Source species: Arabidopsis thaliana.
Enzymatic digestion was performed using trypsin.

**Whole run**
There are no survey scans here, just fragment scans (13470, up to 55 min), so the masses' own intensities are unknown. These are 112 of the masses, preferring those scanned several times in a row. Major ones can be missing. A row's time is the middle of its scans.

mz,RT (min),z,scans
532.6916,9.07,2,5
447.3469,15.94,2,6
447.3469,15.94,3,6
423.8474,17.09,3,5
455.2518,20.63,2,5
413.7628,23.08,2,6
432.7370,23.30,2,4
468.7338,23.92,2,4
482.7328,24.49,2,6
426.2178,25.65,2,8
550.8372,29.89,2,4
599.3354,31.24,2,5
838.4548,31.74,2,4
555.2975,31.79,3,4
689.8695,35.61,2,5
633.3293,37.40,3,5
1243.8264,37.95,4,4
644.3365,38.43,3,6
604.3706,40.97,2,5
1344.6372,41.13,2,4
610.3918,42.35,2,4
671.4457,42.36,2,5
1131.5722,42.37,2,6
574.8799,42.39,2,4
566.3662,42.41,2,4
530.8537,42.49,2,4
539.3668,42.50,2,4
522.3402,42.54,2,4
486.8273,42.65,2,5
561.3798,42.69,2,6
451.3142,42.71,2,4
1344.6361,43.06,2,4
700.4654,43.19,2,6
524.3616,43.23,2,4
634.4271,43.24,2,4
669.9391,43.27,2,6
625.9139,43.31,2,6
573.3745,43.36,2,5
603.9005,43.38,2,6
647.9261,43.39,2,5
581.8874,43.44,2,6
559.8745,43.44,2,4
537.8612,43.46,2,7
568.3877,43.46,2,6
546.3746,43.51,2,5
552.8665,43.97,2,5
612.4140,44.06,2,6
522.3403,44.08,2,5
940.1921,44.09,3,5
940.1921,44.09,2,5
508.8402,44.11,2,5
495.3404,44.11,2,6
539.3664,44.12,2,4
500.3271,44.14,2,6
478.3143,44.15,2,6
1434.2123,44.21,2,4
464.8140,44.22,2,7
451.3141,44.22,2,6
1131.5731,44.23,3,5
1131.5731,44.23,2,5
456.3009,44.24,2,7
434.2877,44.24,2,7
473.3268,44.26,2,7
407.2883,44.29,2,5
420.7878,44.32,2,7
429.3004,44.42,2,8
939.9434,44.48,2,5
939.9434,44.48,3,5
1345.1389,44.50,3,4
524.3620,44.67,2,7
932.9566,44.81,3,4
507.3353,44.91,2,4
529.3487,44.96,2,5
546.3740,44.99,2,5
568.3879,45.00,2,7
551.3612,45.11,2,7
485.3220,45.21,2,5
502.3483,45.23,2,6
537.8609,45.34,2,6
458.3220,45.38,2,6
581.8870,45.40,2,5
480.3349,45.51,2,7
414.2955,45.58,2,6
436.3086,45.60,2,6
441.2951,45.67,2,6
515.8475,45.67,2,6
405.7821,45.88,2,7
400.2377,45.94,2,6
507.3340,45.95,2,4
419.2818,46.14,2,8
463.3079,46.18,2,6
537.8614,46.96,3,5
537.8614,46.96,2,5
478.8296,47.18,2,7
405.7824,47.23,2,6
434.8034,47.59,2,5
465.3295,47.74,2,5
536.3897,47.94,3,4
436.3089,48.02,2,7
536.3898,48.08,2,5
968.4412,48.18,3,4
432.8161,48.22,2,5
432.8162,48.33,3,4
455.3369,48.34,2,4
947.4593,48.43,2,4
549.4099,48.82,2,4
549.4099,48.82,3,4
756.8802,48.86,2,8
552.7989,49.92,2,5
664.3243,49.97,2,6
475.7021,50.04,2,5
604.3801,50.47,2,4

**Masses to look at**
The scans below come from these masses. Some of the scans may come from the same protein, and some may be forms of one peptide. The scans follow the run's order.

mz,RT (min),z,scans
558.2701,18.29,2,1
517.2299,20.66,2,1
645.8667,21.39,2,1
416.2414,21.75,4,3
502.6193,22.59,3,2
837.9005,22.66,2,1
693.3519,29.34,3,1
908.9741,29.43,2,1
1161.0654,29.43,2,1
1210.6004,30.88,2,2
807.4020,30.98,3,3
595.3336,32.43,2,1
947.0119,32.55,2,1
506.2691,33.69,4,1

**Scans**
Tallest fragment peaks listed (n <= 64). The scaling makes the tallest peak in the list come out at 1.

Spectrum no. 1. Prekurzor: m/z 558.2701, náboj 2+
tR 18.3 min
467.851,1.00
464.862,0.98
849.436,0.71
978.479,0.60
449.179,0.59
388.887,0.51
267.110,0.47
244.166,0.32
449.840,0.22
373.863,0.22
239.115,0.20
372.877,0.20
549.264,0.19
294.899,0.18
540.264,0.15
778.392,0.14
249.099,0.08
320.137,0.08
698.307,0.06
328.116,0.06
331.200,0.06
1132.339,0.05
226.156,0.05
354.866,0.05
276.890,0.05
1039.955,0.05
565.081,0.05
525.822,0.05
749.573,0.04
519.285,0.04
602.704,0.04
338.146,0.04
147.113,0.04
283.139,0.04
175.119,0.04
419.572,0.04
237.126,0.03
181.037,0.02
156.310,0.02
Peak identities:
y1	147.113
y2-H2O	226.156
a2	239.115
y2	244.166
b2-H2O	249.099
b2	267.110
b3-H2O	320.137
y3	331.200
b3	338.146
y5	519.285
precursor-H2O++	549.264
b7	698.307
y8	778.392
y9	849.436
y10	978.479
Rank 1: HEATSATSSPK
Match confidence: firm, 99%

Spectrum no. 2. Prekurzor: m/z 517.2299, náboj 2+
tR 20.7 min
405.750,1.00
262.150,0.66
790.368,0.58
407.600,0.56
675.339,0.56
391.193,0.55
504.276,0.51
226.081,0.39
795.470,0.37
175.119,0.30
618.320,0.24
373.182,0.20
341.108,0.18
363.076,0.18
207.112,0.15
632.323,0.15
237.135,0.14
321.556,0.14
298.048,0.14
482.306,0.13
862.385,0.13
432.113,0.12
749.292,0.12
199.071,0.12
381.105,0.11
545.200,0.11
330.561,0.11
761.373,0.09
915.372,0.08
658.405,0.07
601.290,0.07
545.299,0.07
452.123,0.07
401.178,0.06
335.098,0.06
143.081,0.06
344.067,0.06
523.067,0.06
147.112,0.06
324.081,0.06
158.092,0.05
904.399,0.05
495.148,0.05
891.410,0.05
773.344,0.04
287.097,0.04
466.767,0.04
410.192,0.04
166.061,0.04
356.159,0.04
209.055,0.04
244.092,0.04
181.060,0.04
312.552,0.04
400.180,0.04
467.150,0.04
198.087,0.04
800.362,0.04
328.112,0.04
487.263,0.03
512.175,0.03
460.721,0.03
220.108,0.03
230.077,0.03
Peak identities:
y1-NH3	158.092
y1	175.119
b2-H2O	226.081
internal-ND	230.077
b2	244.092
y2	262.150
internal-NDG	287.097
b3-H2O	341.108
y3-H2O	373.182
y3	391.193
internal-DGNL	400.180
y4	504.276
b5-H2O	512.175
y5-NH3	601.290
y5	618.320
y6	675.339
y7-NH3	773.344
y7	790.368
Rank 1: ENDGNLESR
Match confidence: firm, 99%

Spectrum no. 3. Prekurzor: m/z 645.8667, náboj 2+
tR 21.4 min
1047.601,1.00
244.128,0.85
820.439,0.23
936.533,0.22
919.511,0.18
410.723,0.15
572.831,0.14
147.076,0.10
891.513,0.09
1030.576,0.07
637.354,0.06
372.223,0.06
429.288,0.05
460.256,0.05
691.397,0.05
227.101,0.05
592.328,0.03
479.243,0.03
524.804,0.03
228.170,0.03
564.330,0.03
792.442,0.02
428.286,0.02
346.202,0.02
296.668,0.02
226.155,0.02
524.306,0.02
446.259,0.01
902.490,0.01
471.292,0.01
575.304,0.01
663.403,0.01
Peak identities:
y1	147.076
internal-KP	226.155
y2-NH3	227.101
internal-VK	228.170
y2	244.128
b5++	296.668
b6++	346.202
y3	372.223
b7++	410.723
b8++	460.256
y4	471.292
b4	479.243
b9++	524.306
b10++	572.831
b5-NH3	575.304
b5	592.328
precursor-NH3++	637.354
a6	663.403
b6	691.397
a7	792.442
b7	820.439
a8	891.513
b8-NH3	902.490
b8	919.511
b9-NH3	1030.576
b9	1047.601
Rank 1: RGQHIVEVKPQ
Match confidence: firm, 99%

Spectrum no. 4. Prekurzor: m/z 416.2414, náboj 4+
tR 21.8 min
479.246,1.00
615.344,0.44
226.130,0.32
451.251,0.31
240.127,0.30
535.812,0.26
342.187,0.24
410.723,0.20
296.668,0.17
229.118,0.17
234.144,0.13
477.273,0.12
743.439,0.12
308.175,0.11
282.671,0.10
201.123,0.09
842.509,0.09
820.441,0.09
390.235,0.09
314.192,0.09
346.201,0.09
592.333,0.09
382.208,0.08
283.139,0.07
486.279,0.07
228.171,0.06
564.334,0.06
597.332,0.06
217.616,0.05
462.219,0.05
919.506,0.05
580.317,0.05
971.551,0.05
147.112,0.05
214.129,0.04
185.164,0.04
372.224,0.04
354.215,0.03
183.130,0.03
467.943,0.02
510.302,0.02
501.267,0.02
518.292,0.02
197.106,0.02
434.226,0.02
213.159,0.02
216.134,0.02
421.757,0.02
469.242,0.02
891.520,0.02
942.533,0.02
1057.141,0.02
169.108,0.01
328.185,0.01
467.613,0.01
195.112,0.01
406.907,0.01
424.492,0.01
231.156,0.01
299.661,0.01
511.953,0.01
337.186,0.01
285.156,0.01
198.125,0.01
Relative to scan 3, this peptide measures about 371.22 Da heavier. The peaks in common include that scan's b4, b5, b5++, b6++, b7, b7++ and b8. Moved by the same mass: that scan's y1 to 518.292 (y5 here), y2 to 615.344 (y6 here), y3 to 743.439 (y7 here), y4 to 842.509 (y8 here).
Peak identities:
y1	147.112
internal-IV-CO	185.164
b2-NH3	197.106
internal-VE-CO	201.123
internal-IV	213.159
b2	214.129
y2-H2O	216.134
internal-VK	228.171
internal-VE	229.118
y2	234.144
b4++	240.127
internal-PQG	283.139
internal-QGV	285.156
b5++	296.668
y6-NH3++	299.661
y6++	308.175
a3	314.192
internal-VEV	328.185
b3	342.187
b6++	346.201
internal-KPQ	354.215
y7++	372.224
internal-PQGV	382.208
y4	390.235
b7++	410.723
y8++	421.757
b8-H2O++	451.251
b4-NH3	462.219
internal-PQGVS	469.242
y9-H2O++	477.273
b4	479.246
y9++	486.279
y5-NH3	501.267
y5	518.292
y10++	535.812
a5	564.334
b5	592.333
y6-H2O	597.332
y6	615.344
y7	743.439
b7	820.441
y8	842.509
a8	891.520
b8	919.506
y9	971.551
Rank 1: RGQHIVEVKPQGVSK
Match confidence: firm, 99%

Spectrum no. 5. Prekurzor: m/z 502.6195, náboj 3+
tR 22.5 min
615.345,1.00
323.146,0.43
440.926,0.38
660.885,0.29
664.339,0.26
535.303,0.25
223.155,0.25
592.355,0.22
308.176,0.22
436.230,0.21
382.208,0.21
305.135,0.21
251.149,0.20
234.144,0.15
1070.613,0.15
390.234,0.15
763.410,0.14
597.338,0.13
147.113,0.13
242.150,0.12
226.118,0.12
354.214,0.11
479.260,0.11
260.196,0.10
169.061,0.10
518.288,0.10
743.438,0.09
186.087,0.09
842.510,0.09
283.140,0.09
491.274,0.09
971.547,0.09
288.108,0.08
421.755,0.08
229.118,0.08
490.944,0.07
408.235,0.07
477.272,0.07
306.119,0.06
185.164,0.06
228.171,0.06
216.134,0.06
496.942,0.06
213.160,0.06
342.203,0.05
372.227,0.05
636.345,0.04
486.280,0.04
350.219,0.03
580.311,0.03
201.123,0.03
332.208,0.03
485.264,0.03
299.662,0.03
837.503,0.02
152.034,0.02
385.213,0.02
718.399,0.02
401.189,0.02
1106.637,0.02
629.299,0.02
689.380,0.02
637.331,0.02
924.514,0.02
Compared with scan 4, the neutral mass is about 156.10 Da lighter. Recurring here: that scan's y6, y6++, y7, y7++, y8, y8++, y9 and y9++. Moved by the same mass: that scan's b3 to 186.087 (b2 here), b4 to 323.146 (b3 here), b5 to 436.230 (b4 here), b7 to 664.339 (b6 here), b8 to 763.410 (b7 here).
Peak identities:
y1	147.113
b2-NH3	169.061
internal-IV-CO	185.164
b2	186.087
internal-VE-CO	201.123
internal-IV	213.160
y2-H2O	216.134
internal-HI-CO	223.155
internal-PQ	226.118
internal-VK	228.171
internal-VE	229.118
y2	234.144
internal-HI	251.149
internal-PQG	283.140
y6-NH3++	299.662
b3-H2O	305.135
b3-NH3	306.119
y6++	308.176
b3	323.146
internal-IVE	342.203
internal-HIV	350.219
internal-KPQ	354.214
y7++	372.227
b7++	382.208
y4	390.234
a4	408.235
y8++	421.755
b4	436.230
y12+++	440.926
y9-H2O++	477.272
internal-HIVE	479.260
y9++	486.280
precursor-NH3+++	496.942
y5	518.288
b5	535.303
y11++	592.355
y6-H2O	597.338
y6	615.345
a6	636.345
y12++	660.885
b6	664.339
y7	743.438
b7	763.410
y8	842.510
y9	971.547
y10	1070.613
Rank 1: GQHIVEVKPQGVSK
Match confidence: firm, 99%

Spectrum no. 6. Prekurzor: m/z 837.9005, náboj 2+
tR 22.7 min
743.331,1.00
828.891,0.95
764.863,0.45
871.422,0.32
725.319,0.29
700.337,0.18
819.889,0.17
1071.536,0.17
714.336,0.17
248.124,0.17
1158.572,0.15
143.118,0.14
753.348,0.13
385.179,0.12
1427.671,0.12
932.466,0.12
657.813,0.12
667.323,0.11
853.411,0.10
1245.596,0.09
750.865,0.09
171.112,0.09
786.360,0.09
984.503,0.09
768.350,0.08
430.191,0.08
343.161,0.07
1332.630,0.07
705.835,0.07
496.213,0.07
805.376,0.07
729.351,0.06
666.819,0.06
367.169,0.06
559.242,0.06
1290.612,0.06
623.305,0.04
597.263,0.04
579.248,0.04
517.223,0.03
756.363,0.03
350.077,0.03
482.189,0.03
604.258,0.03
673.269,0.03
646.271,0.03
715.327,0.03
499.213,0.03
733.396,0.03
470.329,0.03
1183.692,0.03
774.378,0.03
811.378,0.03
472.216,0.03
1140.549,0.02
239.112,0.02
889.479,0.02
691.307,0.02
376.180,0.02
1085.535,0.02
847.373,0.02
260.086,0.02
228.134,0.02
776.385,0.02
Peak identities:
a2	143.118
b2	171.112
b3	228.134
internal-HT	239.112
y2	248.124
internal-GDS	260.086
b4	343.161
y3-H2O	367.169
y3	385.179
b5	430.191
y4	472.216
internal-PSSSH	496.213
b6-H2O	499.213
b6	517.223
y5	559.242
internal-PSSSHT	597.263
b7	604.258
y12++	623.305
y6	646.271
y13-H2O++	657.813
y13++	666.819
b8-H2O	673.269
b15-NH3++	705.835
b15++	714.336
y14-H2O++	715.327
y7-H2O	725.319
y7	743.331
b16++	764.863
b9-H2O	786.360
precursor-H2O++	828.891
y8-H2O	853.411
y8	871.422
b10	932.466
y9	984.503
y10	1071.536
y11-H2O	1140.549
y11	1158.572
y12	1245.596
b14	1290.612
y13	1332.630
b15	1427.671
Rank 1: GLGDSSSSLKPSSSHTQ
Match confidence: firm, 99%

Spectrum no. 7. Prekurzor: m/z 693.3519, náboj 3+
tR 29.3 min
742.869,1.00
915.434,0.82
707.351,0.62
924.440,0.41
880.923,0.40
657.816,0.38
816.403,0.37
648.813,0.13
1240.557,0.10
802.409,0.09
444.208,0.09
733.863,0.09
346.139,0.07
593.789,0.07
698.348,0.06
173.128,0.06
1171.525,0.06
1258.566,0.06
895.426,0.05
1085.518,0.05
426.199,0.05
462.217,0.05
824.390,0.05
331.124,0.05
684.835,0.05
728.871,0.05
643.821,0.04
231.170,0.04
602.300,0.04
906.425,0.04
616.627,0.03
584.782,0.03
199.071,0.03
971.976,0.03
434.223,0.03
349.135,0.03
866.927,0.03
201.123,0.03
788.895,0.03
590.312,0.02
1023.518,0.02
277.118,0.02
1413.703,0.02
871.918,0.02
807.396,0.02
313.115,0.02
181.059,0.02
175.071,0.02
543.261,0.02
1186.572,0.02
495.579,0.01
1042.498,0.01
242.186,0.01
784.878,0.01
Peak identities:
internal-SL-CO	173.128
b2	175.071
internal-SL	201.123
y2	231.170
internal-LK	242.186
internal-FE	277.118
b4-H2O	331.124
b4	349.135
a5	434.223
b5-H2O	444.208
b5	462.217
b11++	543.261
b12-H2O++	584.782
b6	590.312
b12++	593.789
y12-H2O++	643.821
b13-H2O++	648.813
b13++	657.816
b14-H2O++	698.348
b14++	707.351
b15-H2O++	733.863
b15++	742.869
b16-H2O++	807.396
b16++	816.403
b17-H2O++	871.918
b17++	880.923
b18-H2O++	915.434
b18++	924.440
b19-H2O++	971.976
b11	1085.518
b12	1186.572
b14	1413.703
Rank 1: SSSSLKPSSSHTQVAFESIV
Match confidence: firm, 99%

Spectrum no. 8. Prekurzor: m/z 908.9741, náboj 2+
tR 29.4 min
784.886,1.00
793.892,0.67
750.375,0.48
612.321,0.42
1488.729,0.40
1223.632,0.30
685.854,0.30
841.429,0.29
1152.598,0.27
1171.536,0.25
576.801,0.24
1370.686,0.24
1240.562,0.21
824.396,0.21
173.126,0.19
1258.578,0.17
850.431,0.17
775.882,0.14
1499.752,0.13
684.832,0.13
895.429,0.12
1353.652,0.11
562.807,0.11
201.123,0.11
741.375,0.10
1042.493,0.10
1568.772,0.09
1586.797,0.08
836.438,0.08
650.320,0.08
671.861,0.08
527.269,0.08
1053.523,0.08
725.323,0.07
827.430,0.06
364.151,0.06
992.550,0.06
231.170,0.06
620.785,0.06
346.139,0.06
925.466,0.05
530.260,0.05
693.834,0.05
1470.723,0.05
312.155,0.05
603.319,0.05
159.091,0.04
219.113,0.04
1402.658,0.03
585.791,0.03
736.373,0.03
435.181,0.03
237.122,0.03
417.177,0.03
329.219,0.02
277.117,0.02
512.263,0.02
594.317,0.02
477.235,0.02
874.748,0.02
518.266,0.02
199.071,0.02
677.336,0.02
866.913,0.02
Against scan 7, this peptide measures about 261.10 Da lighter. The peaks in common include that scan's y2. Shifted by that mass, divided by the ion's charge: scan 7's b5 to 201.123 (b2 here), b6 to 329.219 (b3 here), b12 to 925.466 (b9 here), b13++ to 527.269 (b10++ here), b14 to 1152.598 (b11 here).
Peak identities:
a2	173.126
b2	201.123
internal-AF	219.113
y2	231.170
internal-FE	277.117
b3	329.219
internal-FES-H2O	346.139
internal-FES	364.151
internal-FESI	477.235
b10-H2O++	518.266
b10++	527.269
b11++	576.801
y5	594.317
b12-H2O++	603.319
b12++	612.321
b13-NH3++	677.336
b13++	685.854
b14-H2O++	741.375
b14++	750.375
b15-H2O++	784.886
b15++	793.892
b16-H2O++	841.429
b16++	850.431
b9	925.466
b10	1053.523
b11	1152.598
b12	1223.632
b13	1370.686
y14-H2O	1470.723
y14	1488.729
b14	1499.752
b15-H2O	1568.772
Rank 1: SLKPSSSHTQVAFESIV
Match confidence: firm, 99%

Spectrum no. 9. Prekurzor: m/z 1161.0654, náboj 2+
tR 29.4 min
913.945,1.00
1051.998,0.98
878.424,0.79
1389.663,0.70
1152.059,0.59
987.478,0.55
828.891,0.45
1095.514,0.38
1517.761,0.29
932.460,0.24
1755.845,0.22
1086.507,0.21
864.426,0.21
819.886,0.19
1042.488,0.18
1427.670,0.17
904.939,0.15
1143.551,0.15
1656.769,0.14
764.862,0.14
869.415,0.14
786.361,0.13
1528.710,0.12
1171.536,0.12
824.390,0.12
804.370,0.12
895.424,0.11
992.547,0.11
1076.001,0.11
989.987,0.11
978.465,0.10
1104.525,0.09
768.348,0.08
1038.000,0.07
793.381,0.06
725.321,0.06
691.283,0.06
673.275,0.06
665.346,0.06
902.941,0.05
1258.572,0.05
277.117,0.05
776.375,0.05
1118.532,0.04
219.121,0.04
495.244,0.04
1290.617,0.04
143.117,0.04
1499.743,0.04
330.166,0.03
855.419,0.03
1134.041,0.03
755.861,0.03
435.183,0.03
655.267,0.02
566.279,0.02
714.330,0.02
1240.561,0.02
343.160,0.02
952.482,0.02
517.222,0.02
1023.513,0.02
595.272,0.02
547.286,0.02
Against scan 6, the neutral mass is about 646.33 Da heavier. The peaks in common include that scan's b4, b6, b10, b14, b15, b15++ and b16++. Shifted by that mass, divided by the ion's charge: that scan's y4 to 1118.532 (y10 here), y7 to 1389.663 (y13 here), y8 to 1517.761 (y14 here), y13++ to 989.987 (y19++ here).
Peak identities:
a2	143.117
internal-FE	277.117
y3-H2O	330.166
b4	343.160
internal-AFES	435.183
y4	495.244
b6	517.222
y5	566.279
y6	665.346
b8-H2O	673.275
b8	691.283
b15++	714.330
b16-H2O++	755.861
b16++	764.862
y7-NH3	776.375
b9-H2O	786.361
b9	804.370
b17-H2O++	819.886
b17++	828.891
b18-H2O++	869.415
b18++	878.424
y17++	902.941
b19-H2O++	904.939
b19++	913.945
b10	932.460
b20-H2O++	978.465
b20++	987.478
y19++	989.987
b21++	1051.998
y21++	1076.001
b22-H2O++	1086.507
b22++	1095.514
y10	1118.532
precursor-H2O++	1152.059
b14	1290.617
y13	1389.663
b15	1427.670
y14-H2O	1499.743
y14	1517.761
b16	1528.710
b17	1656.769
b18	1755.845
Rank 1: GLGDSSSSLKPSSSHTQVAFESI
Match confidence: firm, 99%

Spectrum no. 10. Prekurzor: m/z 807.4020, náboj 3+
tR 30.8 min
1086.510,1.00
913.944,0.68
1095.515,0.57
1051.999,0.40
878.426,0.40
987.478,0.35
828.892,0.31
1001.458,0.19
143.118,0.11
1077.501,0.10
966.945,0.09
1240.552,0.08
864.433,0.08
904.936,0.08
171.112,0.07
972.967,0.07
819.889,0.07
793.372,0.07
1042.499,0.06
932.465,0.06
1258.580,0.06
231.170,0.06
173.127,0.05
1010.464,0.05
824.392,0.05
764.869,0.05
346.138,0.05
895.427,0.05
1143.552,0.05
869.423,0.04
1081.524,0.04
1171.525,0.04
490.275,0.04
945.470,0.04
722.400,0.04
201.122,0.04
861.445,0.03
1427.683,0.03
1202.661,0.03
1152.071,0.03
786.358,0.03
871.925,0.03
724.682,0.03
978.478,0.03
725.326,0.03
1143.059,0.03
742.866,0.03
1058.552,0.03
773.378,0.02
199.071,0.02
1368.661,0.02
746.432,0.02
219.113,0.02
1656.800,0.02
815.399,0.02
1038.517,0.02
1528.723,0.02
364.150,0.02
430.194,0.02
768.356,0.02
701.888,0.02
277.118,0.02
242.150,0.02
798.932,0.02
Relative to scan 9, this peptide measures about 99.07 Da heavier. The peaks in common include scan 9's b16, b16++, b17++, b18++, b19++, b20++, b21++ and b22++.
Peak identities:
a2	143.118
b2	171.112
internal-SL-CO	173.127
internal-SL	201.122
internal-AF	219.113
y2	231.170
internal-FE	277.118
internal-FES-H2O	346.138
internal-FES	364.150
b5	430.194
b16++	764.869
b9-H2O	786.358
b17-H2O++	819.889
b17++	828.892
b18-H2O++	869.423
b18++	878.426
b19-H2O++	904.936
b19++	913.944
b10	932.465
b20-H2O++	978.478
b20++	987.478
b21++	1051.999
b22-H2O++	1086.510
b22++	1095.515
b23-H2O++	1143.059
b23-NH3++	1143.552
b15	1427.683
b16	1528.723
Rank 1: GLGDSSSSLKPSSSHTQVAFESIV
Match confidence: firm, 99%

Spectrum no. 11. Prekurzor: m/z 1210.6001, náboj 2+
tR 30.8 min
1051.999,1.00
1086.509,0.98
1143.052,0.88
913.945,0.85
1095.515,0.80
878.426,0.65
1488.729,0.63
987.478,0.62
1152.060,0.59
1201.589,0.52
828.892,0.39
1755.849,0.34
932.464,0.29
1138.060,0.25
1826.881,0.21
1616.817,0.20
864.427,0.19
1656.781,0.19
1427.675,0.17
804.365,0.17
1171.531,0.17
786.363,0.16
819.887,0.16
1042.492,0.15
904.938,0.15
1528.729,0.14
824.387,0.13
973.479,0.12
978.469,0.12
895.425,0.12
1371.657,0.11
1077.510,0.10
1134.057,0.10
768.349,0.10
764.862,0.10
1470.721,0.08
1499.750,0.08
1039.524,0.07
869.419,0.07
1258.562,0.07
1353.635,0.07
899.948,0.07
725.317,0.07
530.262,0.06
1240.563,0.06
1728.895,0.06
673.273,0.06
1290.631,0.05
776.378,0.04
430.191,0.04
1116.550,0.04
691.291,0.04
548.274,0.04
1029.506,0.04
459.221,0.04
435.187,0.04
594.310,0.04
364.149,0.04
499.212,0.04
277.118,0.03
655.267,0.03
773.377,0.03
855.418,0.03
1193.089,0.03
The same neutral mass as scan 10, in a different charge state and at about the same time. The peaks in common include that scan's b16, b16++, b17++, b18++, b19++, b20++, b21++ and b22++.
Peak identities:
internal-FE	277.118
internal-FES	364.149
b5	430.191
internal-AFES	435.187
b6-H2O	499.212
y5	594.310
b8-H2O	673.273
b8	691.291
b16++	764.862
a9	776.378
b9-H2O	786.363
b9	804.365
b17-H2O++	819.887
b17++	828.892
b18-H2O++	869.419
b18++	878.426
b19-H2O++	904.938
b19++	913.945
b10	932.464
b20-H2O++	978.469
b20++	987.478
y20++	1039.524
b21++	1051.999
b22-H2O++	1086.509
b22++	1095.515
b12	1116.550
b23-H2O++	1143.052
b23++	1152.060
precursor-H2O++	1201.589
b15	1427.675
y14-H2O	1470.721
y14	1488.729
b16	1528.729
y15	1616.817
b17	1656.781
b18	1755.849
b19	1826.881
Rank 1: GLGDSSSSLKPSSSHTQVAFESIV
Match confidence: firm, 99%

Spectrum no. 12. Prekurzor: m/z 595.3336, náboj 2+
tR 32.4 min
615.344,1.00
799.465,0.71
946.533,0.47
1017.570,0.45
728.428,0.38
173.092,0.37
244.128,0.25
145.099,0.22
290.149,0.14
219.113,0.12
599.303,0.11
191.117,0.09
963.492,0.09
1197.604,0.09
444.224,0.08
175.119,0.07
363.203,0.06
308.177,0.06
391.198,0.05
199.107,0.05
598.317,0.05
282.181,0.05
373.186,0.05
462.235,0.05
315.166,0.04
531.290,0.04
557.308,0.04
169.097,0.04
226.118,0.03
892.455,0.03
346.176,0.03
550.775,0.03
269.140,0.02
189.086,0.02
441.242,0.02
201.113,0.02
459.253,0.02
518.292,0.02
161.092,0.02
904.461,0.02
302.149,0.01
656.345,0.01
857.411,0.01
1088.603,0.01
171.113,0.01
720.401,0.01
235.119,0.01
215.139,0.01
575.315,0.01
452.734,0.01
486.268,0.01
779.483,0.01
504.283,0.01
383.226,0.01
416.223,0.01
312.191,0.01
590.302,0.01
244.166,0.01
Peak identities:
a2	145.099
internal-PT-CO	171.113
b2	173.092
y1	175.119
internal-AF-CO	191.117
internal-PT	199.107
internal-TL	215.139
internal-AF	219.113
b3-H2O	226.118
b3	244.128
internal-ALP	282.181
internal-AAF	290.149
y5++	308.177
internal-LPT	312.191
a4	363.203
b4-H2O	373.186
internal-ALPT	383.226
b4	391.198
b5-H2O	444.224
b5	462.235
y4	518.292
b6-H2O	557.308
b6	575.315
y5-NH3	598.317
y5	615.344
y6	728.428
y7	799.465
y8	946.533
y9	1017.570
y10	1088.603
Rank 1: TAAFALPTLER
Match confidence: firm, 99%

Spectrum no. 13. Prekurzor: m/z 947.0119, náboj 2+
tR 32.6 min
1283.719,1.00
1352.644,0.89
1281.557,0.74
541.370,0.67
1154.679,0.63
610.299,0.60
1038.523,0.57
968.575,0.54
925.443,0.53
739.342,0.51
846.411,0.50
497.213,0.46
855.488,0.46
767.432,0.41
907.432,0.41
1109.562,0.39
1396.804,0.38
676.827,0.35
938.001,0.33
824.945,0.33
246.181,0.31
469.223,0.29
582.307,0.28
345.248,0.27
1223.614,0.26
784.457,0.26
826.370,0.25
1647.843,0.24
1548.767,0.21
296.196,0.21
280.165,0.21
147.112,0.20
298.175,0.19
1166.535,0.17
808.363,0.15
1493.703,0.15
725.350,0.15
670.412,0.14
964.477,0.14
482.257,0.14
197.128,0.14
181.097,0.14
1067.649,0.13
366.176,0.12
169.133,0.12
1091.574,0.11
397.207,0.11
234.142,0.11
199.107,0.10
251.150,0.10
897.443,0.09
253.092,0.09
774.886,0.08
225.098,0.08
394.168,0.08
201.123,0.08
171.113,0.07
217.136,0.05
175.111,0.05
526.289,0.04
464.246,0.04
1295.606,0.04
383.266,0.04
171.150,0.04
Peak identities:
y1	147.112
internal-PV-CO	169.133
internal-PV	197.128
a2	217.136
internal-DH-CO	225.098
y2	246.181
internal-HL	251.150
internal-DH	253.092
internal-PVV	296.196
y3	345.248
internal-LDH	366.176
a4	469.223
b4	497.213
y5	541.370
a5	582.307
b5	610.299
y6	670.412
b12++	676.827
b13++	725.350
b6	739.342
y14++	767.432
b14++	774.886
y7	784.457
b7-H2O	808.363
y15++	824.945
b7	826.370
y8	855.488
a8	897.443
b8-H2O	907.432
b8	925.443
precursor-H2O++	938.001
y9	968.575
b9	1038.523
y10	1067.649
b10	1109.562
y11	1154.679
b11	1223.614
y12	1283.719
b12	1352.644
y13	1396.804
b14	1548.767
b15	1647.843
Rank 1: MLDHLESVLANEPVVVK
Match confidence: firm, 99%

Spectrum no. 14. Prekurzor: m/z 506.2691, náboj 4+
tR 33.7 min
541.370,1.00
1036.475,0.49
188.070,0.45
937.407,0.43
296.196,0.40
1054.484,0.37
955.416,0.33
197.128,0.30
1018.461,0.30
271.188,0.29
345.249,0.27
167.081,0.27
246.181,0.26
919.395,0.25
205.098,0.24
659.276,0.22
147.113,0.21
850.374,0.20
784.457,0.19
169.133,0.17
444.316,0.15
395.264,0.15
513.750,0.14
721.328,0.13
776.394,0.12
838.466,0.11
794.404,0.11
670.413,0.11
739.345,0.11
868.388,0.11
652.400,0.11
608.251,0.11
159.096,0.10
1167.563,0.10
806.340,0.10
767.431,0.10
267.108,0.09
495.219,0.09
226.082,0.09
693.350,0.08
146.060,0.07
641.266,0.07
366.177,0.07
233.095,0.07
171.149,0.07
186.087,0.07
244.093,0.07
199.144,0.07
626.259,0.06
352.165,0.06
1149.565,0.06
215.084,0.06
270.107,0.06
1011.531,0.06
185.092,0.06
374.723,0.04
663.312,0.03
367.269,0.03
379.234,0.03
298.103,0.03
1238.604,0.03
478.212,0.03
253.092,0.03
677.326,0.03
Against scan 13, the neutral mass is about 129.04 Da heavier. The peaks in common include scan 13's y1, y2, y3, y5, y6, y7 and y14++. Moved by the same mass: that scan's b4 to 626.259 (b5 here), b5 to 739.345 (b6 here), b6 to 868.388 (b7 here), b7 to 955.416 (b8 here), b8 to 1054.484 (b9 here).
Peak identities:
y1	147.113
internal-PV-CO	169.133
internal-VV-CO	171.149
internal-AN	186.087
internal-PV	197.128
internal-VV	199.144
internal-NE-H2O	226.082
a2	233.095
internal-NE	244.093
y2	246.181
internal-DH	253.092
y5++	271.188
internal-PVV	296.196
y3	345.249
internal-LDH	366.177
internal-PVVV	395.264
y4	444.316
b8++	478.212
internal-DHLE	495.219
y5	541.370
b5-H2O	608.251
b5	626.259
y6-H2O	652.400
y6	670.413
b6-H2O	721.328
b6	739.345
y14++	767.431
y7	784.457
y8-NH3	838.466
b7-H2O	850.374
b7	868.388
b8-H2O	937.407
b8	955.416
precursor++	1011.531
b9-H2O	1036.475
b9	1054.484
b10-H2O	1149.565
b10	1167.563
b11	1238.604
Rank 1: EMLDHLESVLANEPVVVK
Match confidence: firm, 99%

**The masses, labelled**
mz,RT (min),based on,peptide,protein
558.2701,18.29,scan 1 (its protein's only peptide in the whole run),HEATSATSSPK,AGD8 (rests on one peptide)
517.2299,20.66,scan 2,ENDGNLESR,RZ1B
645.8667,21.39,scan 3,RGQHIVEVKPQ,TPS8 (or a close relative)
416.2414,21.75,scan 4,RGQHIVEVKPQGVSK,TPS8 (or a close relative)
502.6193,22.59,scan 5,GQHIVEVKPQGVSK,TPS8 (or a close relative)
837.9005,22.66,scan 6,GLGDSSSSLKPSSSHTQ,TPS8
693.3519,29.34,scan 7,SSSSLKPSSSHTQVAFESIV,TPS8
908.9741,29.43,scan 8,SLKPSSSHTQVAFESIV,TPS8
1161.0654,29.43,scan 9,GLGDSSSSLKPSSSHTQVAFESI,TPS8
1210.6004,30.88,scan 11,GLGDSSSSLKPSSSHTQVAFESIV,TPS8
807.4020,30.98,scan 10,GLGDSSSSLKPSSSHTQVAFESIV,TPS8
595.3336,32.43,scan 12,TAAFALPTLER,RH28
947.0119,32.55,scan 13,MLDHLESVLANEPVVVK,TPS8
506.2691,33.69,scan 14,EMLDHLESVLANEPVVVK,TPS8

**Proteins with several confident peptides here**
- Scans 3, 4, 5, 6, 7, 8, 9, 10, 11, 13 and 14: 10 peptides of Probable alpha,alpha-trehalose-phosphate synthase [UDP-forming] 8 (TPS8, Q0WUI9). These scans cover residues 721-753 and 833-856 of its 856 residues. 3 of the peptides could also come from a close relative.